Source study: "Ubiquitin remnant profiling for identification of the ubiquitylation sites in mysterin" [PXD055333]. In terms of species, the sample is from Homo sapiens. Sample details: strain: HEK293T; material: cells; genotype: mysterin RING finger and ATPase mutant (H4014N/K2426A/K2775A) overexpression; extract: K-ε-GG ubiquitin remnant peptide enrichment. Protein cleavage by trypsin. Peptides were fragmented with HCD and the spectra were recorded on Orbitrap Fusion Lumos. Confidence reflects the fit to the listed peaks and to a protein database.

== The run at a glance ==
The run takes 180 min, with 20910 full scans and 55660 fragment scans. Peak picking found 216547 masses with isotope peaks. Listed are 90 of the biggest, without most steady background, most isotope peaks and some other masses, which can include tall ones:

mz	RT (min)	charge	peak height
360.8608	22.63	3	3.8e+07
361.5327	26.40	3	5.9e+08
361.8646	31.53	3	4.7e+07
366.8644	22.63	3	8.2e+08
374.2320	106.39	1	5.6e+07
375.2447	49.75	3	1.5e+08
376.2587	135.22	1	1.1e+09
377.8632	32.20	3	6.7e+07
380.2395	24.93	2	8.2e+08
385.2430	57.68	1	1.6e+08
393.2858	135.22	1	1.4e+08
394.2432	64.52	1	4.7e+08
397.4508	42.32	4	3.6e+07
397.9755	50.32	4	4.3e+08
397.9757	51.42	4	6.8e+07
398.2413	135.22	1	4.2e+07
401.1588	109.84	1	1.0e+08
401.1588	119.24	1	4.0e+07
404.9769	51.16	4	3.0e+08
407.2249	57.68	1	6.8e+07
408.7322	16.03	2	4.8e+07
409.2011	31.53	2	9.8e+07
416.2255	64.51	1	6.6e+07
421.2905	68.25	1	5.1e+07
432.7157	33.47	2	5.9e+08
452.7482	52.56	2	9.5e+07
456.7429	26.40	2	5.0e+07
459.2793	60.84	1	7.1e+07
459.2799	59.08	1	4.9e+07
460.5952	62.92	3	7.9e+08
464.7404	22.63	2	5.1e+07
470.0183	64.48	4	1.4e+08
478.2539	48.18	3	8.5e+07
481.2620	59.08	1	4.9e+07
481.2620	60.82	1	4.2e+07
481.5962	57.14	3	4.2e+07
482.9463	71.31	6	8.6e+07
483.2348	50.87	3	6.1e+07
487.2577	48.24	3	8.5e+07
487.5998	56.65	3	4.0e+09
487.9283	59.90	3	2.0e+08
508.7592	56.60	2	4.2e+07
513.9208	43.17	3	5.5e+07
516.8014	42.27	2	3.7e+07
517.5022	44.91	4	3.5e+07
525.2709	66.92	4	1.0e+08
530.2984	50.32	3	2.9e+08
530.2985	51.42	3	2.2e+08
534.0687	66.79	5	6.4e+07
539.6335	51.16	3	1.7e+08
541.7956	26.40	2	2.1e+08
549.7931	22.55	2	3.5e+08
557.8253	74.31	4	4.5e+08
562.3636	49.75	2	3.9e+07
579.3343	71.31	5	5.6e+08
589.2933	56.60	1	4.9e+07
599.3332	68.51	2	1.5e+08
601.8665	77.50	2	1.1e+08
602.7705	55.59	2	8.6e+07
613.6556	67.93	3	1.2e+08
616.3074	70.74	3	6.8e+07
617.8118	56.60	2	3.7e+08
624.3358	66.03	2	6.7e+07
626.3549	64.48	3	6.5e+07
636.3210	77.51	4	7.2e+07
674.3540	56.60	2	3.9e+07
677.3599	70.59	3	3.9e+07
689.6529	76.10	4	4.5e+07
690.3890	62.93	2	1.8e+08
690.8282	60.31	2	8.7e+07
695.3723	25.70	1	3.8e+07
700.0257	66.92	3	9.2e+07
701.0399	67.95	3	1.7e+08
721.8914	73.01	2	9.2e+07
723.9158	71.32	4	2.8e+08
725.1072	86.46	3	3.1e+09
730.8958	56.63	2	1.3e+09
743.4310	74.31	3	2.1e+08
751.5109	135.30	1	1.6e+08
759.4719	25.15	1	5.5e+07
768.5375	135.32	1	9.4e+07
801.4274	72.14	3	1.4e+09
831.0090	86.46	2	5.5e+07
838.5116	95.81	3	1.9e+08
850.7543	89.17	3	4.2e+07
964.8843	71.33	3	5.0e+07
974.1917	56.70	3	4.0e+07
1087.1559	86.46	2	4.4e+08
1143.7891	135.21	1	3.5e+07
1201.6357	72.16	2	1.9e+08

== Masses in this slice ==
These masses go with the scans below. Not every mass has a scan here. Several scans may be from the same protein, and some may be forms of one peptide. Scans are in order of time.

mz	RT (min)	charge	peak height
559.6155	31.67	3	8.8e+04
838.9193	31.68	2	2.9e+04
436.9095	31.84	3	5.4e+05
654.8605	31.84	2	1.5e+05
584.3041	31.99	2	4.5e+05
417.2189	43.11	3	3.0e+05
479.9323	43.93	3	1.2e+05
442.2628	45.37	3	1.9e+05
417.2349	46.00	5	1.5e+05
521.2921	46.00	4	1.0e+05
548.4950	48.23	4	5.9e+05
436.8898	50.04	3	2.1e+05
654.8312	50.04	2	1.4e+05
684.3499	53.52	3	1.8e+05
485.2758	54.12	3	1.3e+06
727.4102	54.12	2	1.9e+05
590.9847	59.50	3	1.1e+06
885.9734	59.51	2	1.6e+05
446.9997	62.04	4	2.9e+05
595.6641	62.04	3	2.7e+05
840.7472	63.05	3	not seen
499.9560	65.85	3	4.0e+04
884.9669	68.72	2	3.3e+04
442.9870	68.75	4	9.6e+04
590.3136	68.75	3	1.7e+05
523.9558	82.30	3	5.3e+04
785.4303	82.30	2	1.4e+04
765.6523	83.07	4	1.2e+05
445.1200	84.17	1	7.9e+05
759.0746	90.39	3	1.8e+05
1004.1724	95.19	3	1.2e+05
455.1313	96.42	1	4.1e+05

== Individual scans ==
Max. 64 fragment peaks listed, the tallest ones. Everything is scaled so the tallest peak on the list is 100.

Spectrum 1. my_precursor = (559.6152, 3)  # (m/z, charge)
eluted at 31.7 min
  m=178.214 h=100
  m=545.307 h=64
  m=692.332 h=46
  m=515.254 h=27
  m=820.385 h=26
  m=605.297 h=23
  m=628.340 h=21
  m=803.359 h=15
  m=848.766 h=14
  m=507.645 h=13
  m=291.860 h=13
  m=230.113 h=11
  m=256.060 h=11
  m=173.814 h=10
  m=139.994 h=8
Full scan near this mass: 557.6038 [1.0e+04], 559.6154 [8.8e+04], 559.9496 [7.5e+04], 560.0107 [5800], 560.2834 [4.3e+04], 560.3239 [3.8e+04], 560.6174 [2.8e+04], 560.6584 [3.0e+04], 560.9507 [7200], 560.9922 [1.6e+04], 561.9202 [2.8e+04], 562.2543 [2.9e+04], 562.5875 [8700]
Best match: K[+114.0429]GSQITQQSTNQSR - 90%
Peaks accounted for: 515.254 (b(4)) | 605.297 (y(5)) | 628.340 (b(5)) | 692.332 (y(6)) | 803.359 (y(7)-NH3) | 820.385 (y(7))

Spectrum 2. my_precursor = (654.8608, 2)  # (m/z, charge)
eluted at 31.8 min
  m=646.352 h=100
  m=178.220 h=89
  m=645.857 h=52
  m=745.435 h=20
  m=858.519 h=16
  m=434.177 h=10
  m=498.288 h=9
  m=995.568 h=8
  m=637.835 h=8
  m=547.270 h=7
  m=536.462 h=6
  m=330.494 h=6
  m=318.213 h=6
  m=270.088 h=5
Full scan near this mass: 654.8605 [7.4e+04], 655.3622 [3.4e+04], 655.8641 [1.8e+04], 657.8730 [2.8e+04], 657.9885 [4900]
Best match: QGQHIK[+114.0429]QLSR - 90%
Peaks accounted for: 434.177 (b(4)-NH3) | 498.288 (y(7)^2) | 547.270 (b(5)-NH3) | 645.857 (p-H2O^2) | 646.352 (p-NH3^2) | 745.435 (y(5)) | 858.519 (y(6)) | 995.568 (y(7))

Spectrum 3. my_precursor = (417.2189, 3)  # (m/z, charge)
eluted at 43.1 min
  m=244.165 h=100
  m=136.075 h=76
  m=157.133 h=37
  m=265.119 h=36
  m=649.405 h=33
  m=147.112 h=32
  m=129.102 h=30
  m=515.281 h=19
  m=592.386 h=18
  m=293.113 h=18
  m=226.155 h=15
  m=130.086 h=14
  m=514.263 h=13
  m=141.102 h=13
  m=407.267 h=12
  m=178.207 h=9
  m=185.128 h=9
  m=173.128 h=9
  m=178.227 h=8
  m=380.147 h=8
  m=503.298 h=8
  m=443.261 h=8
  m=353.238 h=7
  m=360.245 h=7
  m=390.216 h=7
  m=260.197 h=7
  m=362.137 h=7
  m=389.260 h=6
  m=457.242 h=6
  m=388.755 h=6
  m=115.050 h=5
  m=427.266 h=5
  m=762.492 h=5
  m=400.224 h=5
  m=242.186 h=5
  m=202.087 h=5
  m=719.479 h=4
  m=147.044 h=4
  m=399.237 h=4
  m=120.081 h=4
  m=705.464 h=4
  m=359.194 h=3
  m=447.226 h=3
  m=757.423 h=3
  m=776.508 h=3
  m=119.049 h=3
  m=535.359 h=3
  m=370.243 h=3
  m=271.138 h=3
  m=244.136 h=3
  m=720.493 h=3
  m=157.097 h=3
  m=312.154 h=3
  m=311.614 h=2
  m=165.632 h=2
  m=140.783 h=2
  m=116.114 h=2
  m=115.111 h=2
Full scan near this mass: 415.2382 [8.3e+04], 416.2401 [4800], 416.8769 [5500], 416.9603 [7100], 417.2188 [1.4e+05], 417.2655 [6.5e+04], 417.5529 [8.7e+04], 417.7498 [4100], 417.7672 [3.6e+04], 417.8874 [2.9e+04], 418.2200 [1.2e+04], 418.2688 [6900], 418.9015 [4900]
Best match: YESLK[+114.0429]GVDPK - 99%
Peaks accounted for: 129.102 (y(1)-H2O) | 130.086 (y(1)-NH3) | 136.075 (immonium Y) | 147.112 (y(1)) | 157.097 (int GV) | 226.155 (y(2)-H2O) | 244.165 (y(2)) | 265.119 (a(2)) | 293.113 (b(2)) | 312.154 (int VDP) | 359.194 (y(3)) | 362.137 (b(3)-H2O) | 380.147 (b(3)) | 399.237 (int K[+114.0429]GV) | 443.261 (int SLK[+114.0429]) | 514.263 (int K[+114.0429]GVD) | 515.281 (y(5)) | 757.423 (y(6))

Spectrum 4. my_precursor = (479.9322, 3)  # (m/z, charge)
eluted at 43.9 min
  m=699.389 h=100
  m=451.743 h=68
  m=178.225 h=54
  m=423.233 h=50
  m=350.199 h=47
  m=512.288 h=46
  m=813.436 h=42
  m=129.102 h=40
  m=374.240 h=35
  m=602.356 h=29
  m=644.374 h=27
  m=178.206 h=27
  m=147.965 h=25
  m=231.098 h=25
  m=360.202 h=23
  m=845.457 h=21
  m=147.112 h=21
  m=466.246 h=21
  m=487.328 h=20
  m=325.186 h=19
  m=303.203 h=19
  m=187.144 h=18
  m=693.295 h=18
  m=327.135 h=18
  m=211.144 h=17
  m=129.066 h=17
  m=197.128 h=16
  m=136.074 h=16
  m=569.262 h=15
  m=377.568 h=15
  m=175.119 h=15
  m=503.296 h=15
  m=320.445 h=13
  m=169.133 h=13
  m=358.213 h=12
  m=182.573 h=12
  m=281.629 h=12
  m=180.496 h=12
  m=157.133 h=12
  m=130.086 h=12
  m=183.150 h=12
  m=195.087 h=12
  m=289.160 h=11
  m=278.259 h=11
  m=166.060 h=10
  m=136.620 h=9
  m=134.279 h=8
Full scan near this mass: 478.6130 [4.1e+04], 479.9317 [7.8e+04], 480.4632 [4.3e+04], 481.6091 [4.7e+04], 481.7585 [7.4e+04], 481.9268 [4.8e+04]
Best match: no confident match

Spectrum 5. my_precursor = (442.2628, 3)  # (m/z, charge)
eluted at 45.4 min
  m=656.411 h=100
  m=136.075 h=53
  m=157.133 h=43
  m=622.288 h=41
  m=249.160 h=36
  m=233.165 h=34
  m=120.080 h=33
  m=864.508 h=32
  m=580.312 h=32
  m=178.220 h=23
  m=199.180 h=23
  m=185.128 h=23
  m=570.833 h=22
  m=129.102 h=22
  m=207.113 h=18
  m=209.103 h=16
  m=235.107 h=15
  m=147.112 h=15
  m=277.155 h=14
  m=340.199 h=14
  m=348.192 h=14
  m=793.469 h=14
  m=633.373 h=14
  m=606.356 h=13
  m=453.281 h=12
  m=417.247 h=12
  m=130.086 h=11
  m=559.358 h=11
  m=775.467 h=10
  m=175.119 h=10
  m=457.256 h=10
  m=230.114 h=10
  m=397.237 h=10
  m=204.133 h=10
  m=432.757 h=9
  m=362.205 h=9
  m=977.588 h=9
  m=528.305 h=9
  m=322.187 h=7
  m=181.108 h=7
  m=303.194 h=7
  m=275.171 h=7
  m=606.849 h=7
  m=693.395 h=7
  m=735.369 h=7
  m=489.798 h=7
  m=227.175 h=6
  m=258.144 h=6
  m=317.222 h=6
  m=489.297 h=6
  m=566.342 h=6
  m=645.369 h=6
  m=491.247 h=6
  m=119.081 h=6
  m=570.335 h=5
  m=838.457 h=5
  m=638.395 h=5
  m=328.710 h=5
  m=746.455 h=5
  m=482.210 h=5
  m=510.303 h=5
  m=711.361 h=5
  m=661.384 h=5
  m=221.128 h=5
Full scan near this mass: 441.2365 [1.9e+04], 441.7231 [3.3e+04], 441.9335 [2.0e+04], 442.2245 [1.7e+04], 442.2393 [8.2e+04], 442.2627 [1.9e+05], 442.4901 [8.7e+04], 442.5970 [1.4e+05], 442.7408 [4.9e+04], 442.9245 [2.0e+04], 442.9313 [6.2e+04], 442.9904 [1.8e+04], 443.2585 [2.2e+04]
Best match: LAYIAHPK[+114.0429]LGK - 99%
Peaks accounted for: 129.102 (y(1)-H2O) | 130.086 (y(1)-NH3) | 136.075 (immonium Y) | 147.112 (y(1)) | 157.133 (a(2)) | 181.108 (int AH-CO) | 185.128 (b(2)) | 204.133 (y(2)) | 207.113 (int AY-CO) | 209.103 (int AH) | 235.107 (int AY) | 249.160 (int YI-CO) | 277.155 (int YI) | 317.222 (y(3)) | 322.187 (int IAH) | 328.710 (y(5)^2) | 340.199 (int PK[+114.0429]) | 348.192 (b(3)) | 397.237 (y(6)^2) | 432.757 (y(7)^2) | 453.281 (int PK[+114.0429]L) | 489.297 (y(8)^2) | 489.798 (y(8)^2 isotope) | 510.303 (int PK[+114.0429]LG) | 559.358 (y(4)) | 570.833 (y(9)^2) | 606.356 (y(10)^2) | 656.411 (y(5)) | 793.469 (y(6)) | 864.508 (y(7)) | 977.588 (y(8))

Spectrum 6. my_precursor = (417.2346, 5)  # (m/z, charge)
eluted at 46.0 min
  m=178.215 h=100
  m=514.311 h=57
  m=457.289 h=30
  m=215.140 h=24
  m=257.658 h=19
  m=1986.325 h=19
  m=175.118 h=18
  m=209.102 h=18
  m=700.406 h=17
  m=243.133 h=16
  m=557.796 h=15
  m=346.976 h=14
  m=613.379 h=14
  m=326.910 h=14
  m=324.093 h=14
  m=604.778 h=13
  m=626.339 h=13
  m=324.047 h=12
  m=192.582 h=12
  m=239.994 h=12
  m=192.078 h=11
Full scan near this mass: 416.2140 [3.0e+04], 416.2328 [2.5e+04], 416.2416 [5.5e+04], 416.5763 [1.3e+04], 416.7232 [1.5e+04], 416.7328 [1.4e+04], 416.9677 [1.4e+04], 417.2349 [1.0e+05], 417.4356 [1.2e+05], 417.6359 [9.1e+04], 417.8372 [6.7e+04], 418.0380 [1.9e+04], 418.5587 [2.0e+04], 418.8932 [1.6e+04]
Best match: IELHGKPIEVEHSVPK[+114.0429]R - 90%
Peaks accounted for: 175.118 (y(1)) | 215.140 (a(2)) | 243.133 (b(2)) | 257.658 (y(3)^2) | 514.311 (y(3)) | 613.379 (y(4)) | 700.406 (y(5))

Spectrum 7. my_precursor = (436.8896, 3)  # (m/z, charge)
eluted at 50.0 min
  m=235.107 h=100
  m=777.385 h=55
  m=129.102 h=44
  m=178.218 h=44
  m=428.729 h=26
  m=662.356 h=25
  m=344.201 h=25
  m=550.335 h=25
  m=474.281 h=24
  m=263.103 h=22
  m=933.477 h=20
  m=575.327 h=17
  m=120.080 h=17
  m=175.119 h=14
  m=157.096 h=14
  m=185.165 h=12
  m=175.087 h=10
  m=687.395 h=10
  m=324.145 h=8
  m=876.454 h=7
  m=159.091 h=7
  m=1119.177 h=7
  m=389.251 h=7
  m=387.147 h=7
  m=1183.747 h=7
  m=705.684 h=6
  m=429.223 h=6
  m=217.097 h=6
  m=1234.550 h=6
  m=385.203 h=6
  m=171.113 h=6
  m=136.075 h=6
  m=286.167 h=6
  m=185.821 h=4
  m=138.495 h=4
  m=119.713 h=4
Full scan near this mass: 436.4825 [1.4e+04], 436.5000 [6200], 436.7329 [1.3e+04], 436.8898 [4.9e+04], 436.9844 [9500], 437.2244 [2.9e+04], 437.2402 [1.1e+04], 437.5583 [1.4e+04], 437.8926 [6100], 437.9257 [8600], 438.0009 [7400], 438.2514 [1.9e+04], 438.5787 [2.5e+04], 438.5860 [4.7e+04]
Best match: DFIGVDSTGK[+114.0429]R - 99%
Peaks accounted for: 120.080 (immonium F) | 129.102 (int GV-CO) | 157.096 (int GV) | 171.113 (int IG) | 175.119 (y(1)) | 235.107 (a(2)) | 263.103 (b(2)) | 474.281 (y(3)) | 575.327 (y(4)) | 662.356 (y(5)) | 777.385 (y(6)) | 876.454 (y(7)) | 933.477 (y(8))

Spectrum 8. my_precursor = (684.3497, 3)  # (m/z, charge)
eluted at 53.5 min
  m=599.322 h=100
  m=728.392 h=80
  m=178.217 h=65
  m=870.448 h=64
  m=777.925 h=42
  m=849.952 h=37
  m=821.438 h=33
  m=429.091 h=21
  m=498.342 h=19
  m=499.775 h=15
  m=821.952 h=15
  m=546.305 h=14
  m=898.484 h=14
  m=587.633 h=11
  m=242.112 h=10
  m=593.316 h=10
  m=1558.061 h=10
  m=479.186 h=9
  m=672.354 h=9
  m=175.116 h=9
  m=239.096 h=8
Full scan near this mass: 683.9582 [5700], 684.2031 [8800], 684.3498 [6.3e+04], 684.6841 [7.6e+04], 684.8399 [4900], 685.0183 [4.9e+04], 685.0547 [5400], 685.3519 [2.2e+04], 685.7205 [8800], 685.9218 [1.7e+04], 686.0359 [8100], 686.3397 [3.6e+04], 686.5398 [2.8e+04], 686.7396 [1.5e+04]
Best match: [-17.0265]-QGSPGSVSK[+114.0429]QKPC[+57.0215]DLPLR - 90%; else [-17.0265]-QGSPGSVSKQK[+114.0429]PC[+57.0215]DLPLR - 10%
The site of the modification is ambiguous.
Peaks accounted for under the best match: 175.116 (y(1)) | 242.112 (int GSP) | 479.186 (b(6)-H2O) | 498.342 (y(4)) | 499.775 (y(8)^2) | 599.322 (y(15)^3) | 728.392 (y(11)^2) | 777.925 (y(12)^2) | 821.438 (y(13)^2) | 849.952 (y(14)^2) | 870.448 (y(7)) | 898.484 (y(15)^2)

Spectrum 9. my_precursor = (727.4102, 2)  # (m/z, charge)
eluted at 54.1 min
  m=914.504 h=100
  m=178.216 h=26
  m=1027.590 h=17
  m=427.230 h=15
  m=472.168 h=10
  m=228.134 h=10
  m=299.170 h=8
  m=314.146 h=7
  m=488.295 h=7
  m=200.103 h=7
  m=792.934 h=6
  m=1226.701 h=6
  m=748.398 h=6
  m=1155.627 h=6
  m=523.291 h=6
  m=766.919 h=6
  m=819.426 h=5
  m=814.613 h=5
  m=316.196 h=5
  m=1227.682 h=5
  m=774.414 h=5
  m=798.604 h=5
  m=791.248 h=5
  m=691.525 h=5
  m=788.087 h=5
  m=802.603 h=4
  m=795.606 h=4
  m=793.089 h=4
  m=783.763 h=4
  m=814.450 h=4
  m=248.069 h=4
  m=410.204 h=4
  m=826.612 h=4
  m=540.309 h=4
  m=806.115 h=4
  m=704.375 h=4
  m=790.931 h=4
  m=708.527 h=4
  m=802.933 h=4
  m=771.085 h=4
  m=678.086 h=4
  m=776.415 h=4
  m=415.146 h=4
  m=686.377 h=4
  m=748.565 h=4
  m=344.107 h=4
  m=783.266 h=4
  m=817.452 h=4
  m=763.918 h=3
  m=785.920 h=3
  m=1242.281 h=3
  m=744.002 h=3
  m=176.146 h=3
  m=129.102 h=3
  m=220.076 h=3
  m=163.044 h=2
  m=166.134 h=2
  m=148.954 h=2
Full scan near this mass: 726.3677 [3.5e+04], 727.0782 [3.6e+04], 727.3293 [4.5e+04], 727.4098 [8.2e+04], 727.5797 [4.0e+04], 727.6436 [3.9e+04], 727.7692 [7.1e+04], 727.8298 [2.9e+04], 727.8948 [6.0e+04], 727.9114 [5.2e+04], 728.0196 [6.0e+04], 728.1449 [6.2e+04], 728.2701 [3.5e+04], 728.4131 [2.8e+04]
Best match: INAQLPLTDK[+114.0429]AR - 99%
Peaks accounted for: 200.103 (int AQ) | 228.134 (b(2)) | 299.170 (b(3)) | 314.146 (int NAQ) | 410.204 (b(4)-NH3) | 427.230 (b(4)) | 488.295 (y(3)) | 523.291 (b(5)-NH3) | 540.309 (b(5)) | 704.375 (y(5)) | 817.452 (y(6)) | 914.504 (y(7)) | 1027.590 (y(8)) | 1155.627 (y(9)) | 1226.701 (y(10))

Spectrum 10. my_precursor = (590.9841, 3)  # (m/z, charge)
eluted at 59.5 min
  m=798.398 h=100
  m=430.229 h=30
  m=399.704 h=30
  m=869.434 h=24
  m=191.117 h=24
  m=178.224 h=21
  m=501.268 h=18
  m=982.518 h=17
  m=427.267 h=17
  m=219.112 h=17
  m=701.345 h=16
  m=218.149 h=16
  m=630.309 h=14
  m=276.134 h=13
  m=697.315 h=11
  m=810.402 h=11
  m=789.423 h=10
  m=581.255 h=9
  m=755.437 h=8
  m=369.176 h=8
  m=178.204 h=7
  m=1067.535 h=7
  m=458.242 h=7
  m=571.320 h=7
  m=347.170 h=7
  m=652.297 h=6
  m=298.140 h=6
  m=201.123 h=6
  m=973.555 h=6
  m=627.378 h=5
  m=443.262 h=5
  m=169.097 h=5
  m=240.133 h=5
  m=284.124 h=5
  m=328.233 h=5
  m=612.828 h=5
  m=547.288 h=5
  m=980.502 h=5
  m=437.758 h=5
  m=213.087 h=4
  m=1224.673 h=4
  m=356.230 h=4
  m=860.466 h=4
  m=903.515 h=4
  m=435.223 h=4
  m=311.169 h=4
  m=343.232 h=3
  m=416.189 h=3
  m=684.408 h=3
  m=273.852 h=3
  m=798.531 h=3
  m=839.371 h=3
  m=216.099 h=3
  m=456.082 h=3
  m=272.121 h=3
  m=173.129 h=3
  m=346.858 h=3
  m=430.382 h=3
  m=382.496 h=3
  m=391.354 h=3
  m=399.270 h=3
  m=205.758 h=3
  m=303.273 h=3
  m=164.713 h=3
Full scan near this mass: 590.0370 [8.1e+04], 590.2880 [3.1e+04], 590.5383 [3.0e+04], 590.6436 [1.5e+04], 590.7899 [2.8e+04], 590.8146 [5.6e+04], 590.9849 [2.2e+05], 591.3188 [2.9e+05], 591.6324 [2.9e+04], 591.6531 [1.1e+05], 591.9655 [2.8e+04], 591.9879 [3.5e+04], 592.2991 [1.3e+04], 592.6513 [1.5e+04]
Best match: FAGASIK[+114.0429]IAPAEAPDAK - 99%
Peaks accounted for: 169.097 (int AP) | 191.117 (a(2)) | 201.123 (y(2)-NH3) | 213.087 (int PD) | 216.099 (int GAS) | 218.149 (y(2)) | 219.112 (b(2)) | 240.133 (int APA) | 272.121 (int AEA) | 276.134 (b(3)) | 284.124 (int APD) | 298.140 (int PAE) | 328.233 (int IK[+114.0429]-CO) | 347.170 (b(4)) | 356.230 (int IK[+114.0429]) | 369.176 (int APAE) | 399.704 (y(8)^2) | 416.189 (b(5)-H2O) | 427.267 (int K[+114.0429]IA) | 430.229 (y(4)) | 435.223 (y(9)^2) | 443.262 (int SIK[+114.0429]) | 501.268 (y(5)) | 547.288 (b(6)) | 571.320 (b(11)^2) | 581.255 (int PAEAPD) | 612.828 (y(11)^2) | 630.309 (y(6)) | 701.345 (y(7)) | 789.423 (b(7)) | 798.398 (y(8)) | 869.434 (y(9)) | 973.555 (b(9)) | 982.518 (y(10))
Likely also present: ISGLIYEETR, charge 2, m/z 590.81; its peaks: 697.315 (y(5)) | 810.402 (y(6)) | 980.502 (y(8)) | 1067.535 (y(9))

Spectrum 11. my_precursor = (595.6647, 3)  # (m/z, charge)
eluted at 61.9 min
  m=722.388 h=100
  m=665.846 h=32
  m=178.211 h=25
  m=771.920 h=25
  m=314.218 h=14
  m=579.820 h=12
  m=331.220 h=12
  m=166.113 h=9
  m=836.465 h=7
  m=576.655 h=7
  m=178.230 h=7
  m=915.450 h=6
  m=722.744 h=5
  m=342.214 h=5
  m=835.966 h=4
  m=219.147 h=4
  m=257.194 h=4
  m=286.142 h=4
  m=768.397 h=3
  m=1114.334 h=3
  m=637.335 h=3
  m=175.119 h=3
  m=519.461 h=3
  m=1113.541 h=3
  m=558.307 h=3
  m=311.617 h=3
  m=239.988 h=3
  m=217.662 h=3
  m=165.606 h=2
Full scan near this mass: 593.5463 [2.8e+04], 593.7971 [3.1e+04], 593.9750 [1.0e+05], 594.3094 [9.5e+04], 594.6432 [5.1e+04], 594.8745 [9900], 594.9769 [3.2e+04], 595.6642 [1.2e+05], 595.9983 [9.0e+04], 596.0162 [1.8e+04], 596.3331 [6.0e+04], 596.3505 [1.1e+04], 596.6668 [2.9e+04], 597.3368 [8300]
Best match: K[+114.0429]VLGDLIFNQPDRR - 99%
Peaks accounted for: 166.113 (y(2)^2) | 175.119 (y(1)) | 219.147 (b(3)-H2O^2) | 286.142 (int LGD) | 314.218 (a(2)) | 331.220 (y(2)) | 342.214 (b(2)) | 579.820 (y(9)^2) | 637.335 (y(10)^2) | 665.846 (y(11)^2) | 722.388 (y(12)^2) | 771.920 (y(13)^2) | 915.450 (y(7)-NH3)

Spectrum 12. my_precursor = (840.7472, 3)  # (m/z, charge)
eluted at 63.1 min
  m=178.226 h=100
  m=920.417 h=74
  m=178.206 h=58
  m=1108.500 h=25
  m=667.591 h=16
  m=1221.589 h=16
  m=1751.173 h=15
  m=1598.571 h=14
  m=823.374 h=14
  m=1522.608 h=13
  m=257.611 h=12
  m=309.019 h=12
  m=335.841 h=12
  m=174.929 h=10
Best match: ENAGAAEK[+114.0429]SITILSTPEGTSAAC[+57.0215]K - 60%; else something unlisted - 40%
Peaks accounted for: 823.374 (y(8)) | 920.417 (y(9)) | 1108.500 (y(11)) | 1221.589 (y(12))

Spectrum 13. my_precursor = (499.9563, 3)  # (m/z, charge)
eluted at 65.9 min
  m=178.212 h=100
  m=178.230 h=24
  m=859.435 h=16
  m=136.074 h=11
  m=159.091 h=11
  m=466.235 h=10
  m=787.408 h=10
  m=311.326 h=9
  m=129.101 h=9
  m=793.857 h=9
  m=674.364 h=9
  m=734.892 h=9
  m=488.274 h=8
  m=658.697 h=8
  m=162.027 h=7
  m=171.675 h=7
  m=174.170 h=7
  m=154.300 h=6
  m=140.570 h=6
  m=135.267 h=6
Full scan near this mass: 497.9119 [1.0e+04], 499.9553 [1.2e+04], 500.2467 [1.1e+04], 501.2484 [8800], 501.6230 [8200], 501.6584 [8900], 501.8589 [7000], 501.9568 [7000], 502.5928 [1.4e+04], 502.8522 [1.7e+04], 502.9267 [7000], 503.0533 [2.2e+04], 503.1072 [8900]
Best match: LAVIK[+114.0429]NAWLAER - 90%
Peaks accounted for: 159.091 (immonium W) | 488.274 (y(4)) | 674.364 (y(5)) | 859.435 (y(7))

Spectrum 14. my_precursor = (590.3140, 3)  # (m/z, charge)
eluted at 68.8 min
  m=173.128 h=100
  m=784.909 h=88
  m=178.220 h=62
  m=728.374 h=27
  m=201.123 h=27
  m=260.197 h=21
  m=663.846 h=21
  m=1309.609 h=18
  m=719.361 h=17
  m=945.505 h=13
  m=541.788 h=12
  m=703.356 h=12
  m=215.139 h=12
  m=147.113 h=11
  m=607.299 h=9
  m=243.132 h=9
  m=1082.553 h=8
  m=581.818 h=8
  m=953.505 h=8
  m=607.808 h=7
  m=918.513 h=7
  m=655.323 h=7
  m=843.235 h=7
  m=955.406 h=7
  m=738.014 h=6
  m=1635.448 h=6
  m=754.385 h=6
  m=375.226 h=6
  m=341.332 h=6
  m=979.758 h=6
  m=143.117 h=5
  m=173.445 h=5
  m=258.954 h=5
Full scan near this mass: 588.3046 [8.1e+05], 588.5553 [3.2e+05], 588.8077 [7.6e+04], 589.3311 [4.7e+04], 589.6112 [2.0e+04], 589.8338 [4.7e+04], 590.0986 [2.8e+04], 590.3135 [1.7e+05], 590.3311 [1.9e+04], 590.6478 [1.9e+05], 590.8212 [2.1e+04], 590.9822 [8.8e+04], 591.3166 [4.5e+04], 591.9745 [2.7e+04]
Best match: SILEIMHK[+114.0429]EAQDIK - 99%
Peaks accounted for: 147.113 (y(1)) | 173.128 (a(2)) | 201.123 (b(2)) | 215.139 (int LE-CO) | 243.132 (int LE) | 260.197 (y(2)) | 375.226 (y(3)) | 541.788 (y(8)^2) | 607.299 (y(9)^2) | 655.323 (y(10)-NH3^2) | 663.846 (y(10)^2) | 703.356 (y(6)) | 719.361 (y(11)-H2O^2) | 728.374 (y(11)^2) | 784.909 (y(12)^2) | 945.505 (y(7)) | 1082.553 (y(8))

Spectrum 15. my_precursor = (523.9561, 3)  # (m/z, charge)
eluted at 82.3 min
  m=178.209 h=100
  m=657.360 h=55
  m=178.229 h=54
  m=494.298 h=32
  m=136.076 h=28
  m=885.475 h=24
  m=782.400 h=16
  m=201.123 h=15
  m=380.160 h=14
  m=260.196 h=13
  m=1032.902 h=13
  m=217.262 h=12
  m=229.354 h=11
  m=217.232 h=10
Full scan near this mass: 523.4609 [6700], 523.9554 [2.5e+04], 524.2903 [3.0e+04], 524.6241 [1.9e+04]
Best match: ELK[+114.0429]SLDIYSFIK - 90%
Peaks accounted for: 136.076 (immonium Y) | 201.123 (int SL) | 260.196 (y(2)) | 494.298 (y(4)) | 657.360 (y(5)) | 782.400 (b(6)-H2O) | 885.475 (y(7))

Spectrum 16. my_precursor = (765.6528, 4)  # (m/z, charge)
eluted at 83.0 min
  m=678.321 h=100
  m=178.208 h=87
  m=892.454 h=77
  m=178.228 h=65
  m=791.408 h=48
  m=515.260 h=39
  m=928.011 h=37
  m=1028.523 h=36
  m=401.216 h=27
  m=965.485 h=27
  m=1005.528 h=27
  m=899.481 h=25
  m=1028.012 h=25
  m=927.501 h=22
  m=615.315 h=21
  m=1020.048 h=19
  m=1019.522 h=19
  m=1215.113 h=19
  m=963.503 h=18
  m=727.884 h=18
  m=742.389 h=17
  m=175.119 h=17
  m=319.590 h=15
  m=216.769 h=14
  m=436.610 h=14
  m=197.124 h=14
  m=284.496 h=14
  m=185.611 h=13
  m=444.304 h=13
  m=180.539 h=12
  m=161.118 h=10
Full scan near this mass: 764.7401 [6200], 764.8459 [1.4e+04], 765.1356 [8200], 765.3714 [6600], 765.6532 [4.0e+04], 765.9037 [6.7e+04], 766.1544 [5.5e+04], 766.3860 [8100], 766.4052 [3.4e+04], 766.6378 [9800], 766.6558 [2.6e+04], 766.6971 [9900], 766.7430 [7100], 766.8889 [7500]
Best match: K[+114.0429]IEQDTDTKITISPLQELTLYNPER - 50%; else KIEQDTDTK[+114.0429]ITISPLQELTLYNPER - 40%
The site of the modification is ambiguous.
Peaks accounted for under the best match: 175.119 (y(1)) | 401.216 (y(3)) | 515.260 (y(4)) | 678.321 (y(5)) | 727.884 (y(12)-H2O^2) | 742.389 (b(12)-NH3^2) | 791.408 (y(6)) | 892.454 (y(7)) | 899.481 (b(15)^2) | 963.503 (b(16)^2) | 1005.528 (y(8)) | 1019.522 (b(17)-NH3^2)

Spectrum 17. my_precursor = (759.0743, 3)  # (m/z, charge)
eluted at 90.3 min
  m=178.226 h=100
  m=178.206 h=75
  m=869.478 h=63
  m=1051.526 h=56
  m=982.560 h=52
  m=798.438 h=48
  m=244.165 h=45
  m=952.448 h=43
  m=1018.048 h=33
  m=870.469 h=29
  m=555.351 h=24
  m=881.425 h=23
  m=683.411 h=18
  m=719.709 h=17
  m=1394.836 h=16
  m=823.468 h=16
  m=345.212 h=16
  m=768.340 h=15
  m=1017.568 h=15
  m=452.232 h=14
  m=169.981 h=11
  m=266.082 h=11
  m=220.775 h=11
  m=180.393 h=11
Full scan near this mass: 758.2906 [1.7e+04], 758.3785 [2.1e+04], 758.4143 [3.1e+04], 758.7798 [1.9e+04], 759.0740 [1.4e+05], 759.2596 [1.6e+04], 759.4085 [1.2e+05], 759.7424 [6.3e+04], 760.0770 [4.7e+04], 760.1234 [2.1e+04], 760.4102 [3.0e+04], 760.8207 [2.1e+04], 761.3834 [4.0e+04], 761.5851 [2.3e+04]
Best match: [+42.0106]-SLSDWHLAVK[+114.0429]LADQPLTPK - 99%
Peaks accounted for: 244.165 (y(2)) | 345.212 (y(3)) | 555.351 (y(5)) | 683.411 (y(6)) | 768.340 (b(6)) | 798.438 (y(7)) | 869.478 (y(8)) | 881.425 (b(7)) | 952.448 (b(8)) | 982.560 (y(9)) | 1051.526 (b(9))

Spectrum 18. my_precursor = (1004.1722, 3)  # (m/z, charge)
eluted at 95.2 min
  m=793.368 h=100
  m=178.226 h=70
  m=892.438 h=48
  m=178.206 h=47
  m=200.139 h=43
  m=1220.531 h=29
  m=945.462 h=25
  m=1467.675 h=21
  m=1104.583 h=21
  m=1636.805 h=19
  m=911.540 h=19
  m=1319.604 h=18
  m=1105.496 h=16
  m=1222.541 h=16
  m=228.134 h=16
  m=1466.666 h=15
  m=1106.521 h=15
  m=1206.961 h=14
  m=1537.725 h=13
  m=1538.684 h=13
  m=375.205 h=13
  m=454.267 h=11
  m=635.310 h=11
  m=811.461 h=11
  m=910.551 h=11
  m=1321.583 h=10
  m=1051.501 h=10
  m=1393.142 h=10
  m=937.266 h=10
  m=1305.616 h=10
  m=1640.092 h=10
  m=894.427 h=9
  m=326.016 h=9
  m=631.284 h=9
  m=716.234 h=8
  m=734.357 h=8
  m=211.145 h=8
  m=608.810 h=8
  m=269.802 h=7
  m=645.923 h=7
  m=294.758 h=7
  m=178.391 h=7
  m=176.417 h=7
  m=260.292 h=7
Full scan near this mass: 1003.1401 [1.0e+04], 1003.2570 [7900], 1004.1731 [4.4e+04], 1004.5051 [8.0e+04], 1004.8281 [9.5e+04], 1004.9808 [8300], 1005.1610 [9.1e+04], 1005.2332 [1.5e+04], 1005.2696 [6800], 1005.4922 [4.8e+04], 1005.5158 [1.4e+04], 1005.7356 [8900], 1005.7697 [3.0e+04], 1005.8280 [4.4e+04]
Best match: IPVSGPFLVK[+114.0429]TGYAFVDC[+57.0215]PDESWALK - 90%
Peaks accounted for: 211.145 (b(2)) | 454.267 (b(5)) | 811.461 (b(8)) | 910.551 (b(9)) | 945.462 (y(8)) | 1105.496 (y(9)) | 1220.531 (y(10)) | 1319.604 (y(11)) | 1466.666 (y(12)) | 1467.675 (y(12) isotope) | 1537.725 (y(13))

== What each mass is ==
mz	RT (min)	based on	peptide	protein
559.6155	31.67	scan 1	K[+114.0429]GSQITQQSTNQSR	CDK9
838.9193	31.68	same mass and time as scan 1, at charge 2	K[+114.0429]GSQITQQSTNQSR	CDK9
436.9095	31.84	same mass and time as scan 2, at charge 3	QGQHIK[+114.0429]QLSR	IGF2BP3
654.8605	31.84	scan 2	QGQHIK[+114.0429]QLSR	IGF2BP3
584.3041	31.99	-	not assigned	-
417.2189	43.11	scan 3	YESLK[+114.0429]GVDPK	RPL29
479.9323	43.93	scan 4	not assigned	-
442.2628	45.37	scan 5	LAYIAHPK[+114.0429]LGK	RPL29
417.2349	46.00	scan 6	IELHGKPIEVEHSVPK[+114.0429]R	IGF2BP3
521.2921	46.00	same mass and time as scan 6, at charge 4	IELHGKPIEVEHSVPK[+114.0429]R	IGF2BP3
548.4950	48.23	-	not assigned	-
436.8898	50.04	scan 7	DFIGVDSTGK[+114.0429]R	EIF2B3
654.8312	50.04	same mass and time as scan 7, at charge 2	DFIGVDSTGK[+114.0429]R	EIF2B3
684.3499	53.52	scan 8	[-17.0265]-QGSPGSVSK[+114.0429]QKPC[+57.0215]DLPLR (site uncertain)	IGF2BP3
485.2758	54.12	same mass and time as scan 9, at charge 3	INAQLPLTDK[+114.0429]AR	DCAKD
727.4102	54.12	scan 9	INAQLPLTDK[+114.0429]AR	DCAKD
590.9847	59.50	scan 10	FAGASIK[+114.0429]IAPAEAPDAK	IGF2BP3
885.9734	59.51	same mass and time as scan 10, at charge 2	FAGASIK[+114.0429]IAPAEAPDAK	IGF2BP3
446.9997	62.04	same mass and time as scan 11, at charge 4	K[+114.0429]VLGDLIFNQPDRR	DCAKD
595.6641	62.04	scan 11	K[+114.0429]VLGDLIFNQPDRR	DCAKD
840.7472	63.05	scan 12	ENAGAAEK[+114.0429]SITILSTPEGTSAAC[+57.0215]K (uncertain)	IGF2BP3, if the peptide is right
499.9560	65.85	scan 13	LAVIK[+114.0429]NAWLAER	PANK4
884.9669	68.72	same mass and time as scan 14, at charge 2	SILEIMHK[+114.0429]EAQDIK	IGF2BP3
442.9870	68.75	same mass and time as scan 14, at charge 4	SILEIMHK[+114.0429]EAQDIK	IGF2BP3
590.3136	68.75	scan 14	SILEIMHK[+114.0429]EAQDIK	IGF2BP3
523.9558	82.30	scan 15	ELK[+114.0429]SLDIYSFIK	EIF2B3
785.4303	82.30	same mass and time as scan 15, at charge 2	ELK[+114.0429]SLDIYSFIK	EIF2B3
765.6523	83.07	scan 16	K[+114.0429]IEQDTDTKITISPLQELTLYNPER (site uncertain)	IGF2BP3
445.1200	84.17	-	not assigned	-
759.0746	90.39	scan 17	[+42.0106]-SLSDWHLAVK[+114.0429]LADQPLTPK	UBL7
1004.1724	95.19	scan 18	IPVSGPFLVK[+114.0429]TGYAFVDC[+57.0215]PDESWALK	IGF2BP3
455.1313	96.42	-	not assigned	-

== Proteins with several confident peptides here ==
- Scans 2, 6, 8, 10, 14, 16 and 18: 7 peptides of Insulin-like growth factor 2 mRNA-binding protein 3 (IGF2BP3, O00425). These scans cover residues 27-52, 61-77, 182-199, 259-272, 301-325 and 424-450 of its 579 residues. Scan 12 may belong here too.
- Scans 3 and 5: 2 peptides of Large ribosomal subunit protein eL29 (RPL29, P47914). These scans cover residues 29-38 and 96-106 of its 159 residues.
- Scans 7 and 15: 2 peptides of Translation initiation factor eIF2B subunit gamma (EIF2B3, Q9NR50). These scans cover residues 156-166 and 257-268 of its 452 residues.
- Scans 9 and 11: 2 peptides of Dephospho-CoA kinase domain-containing protein (DCAKD, Q8WVC6). These scans cover residues 67-80 and 159-170 of its 231 residues.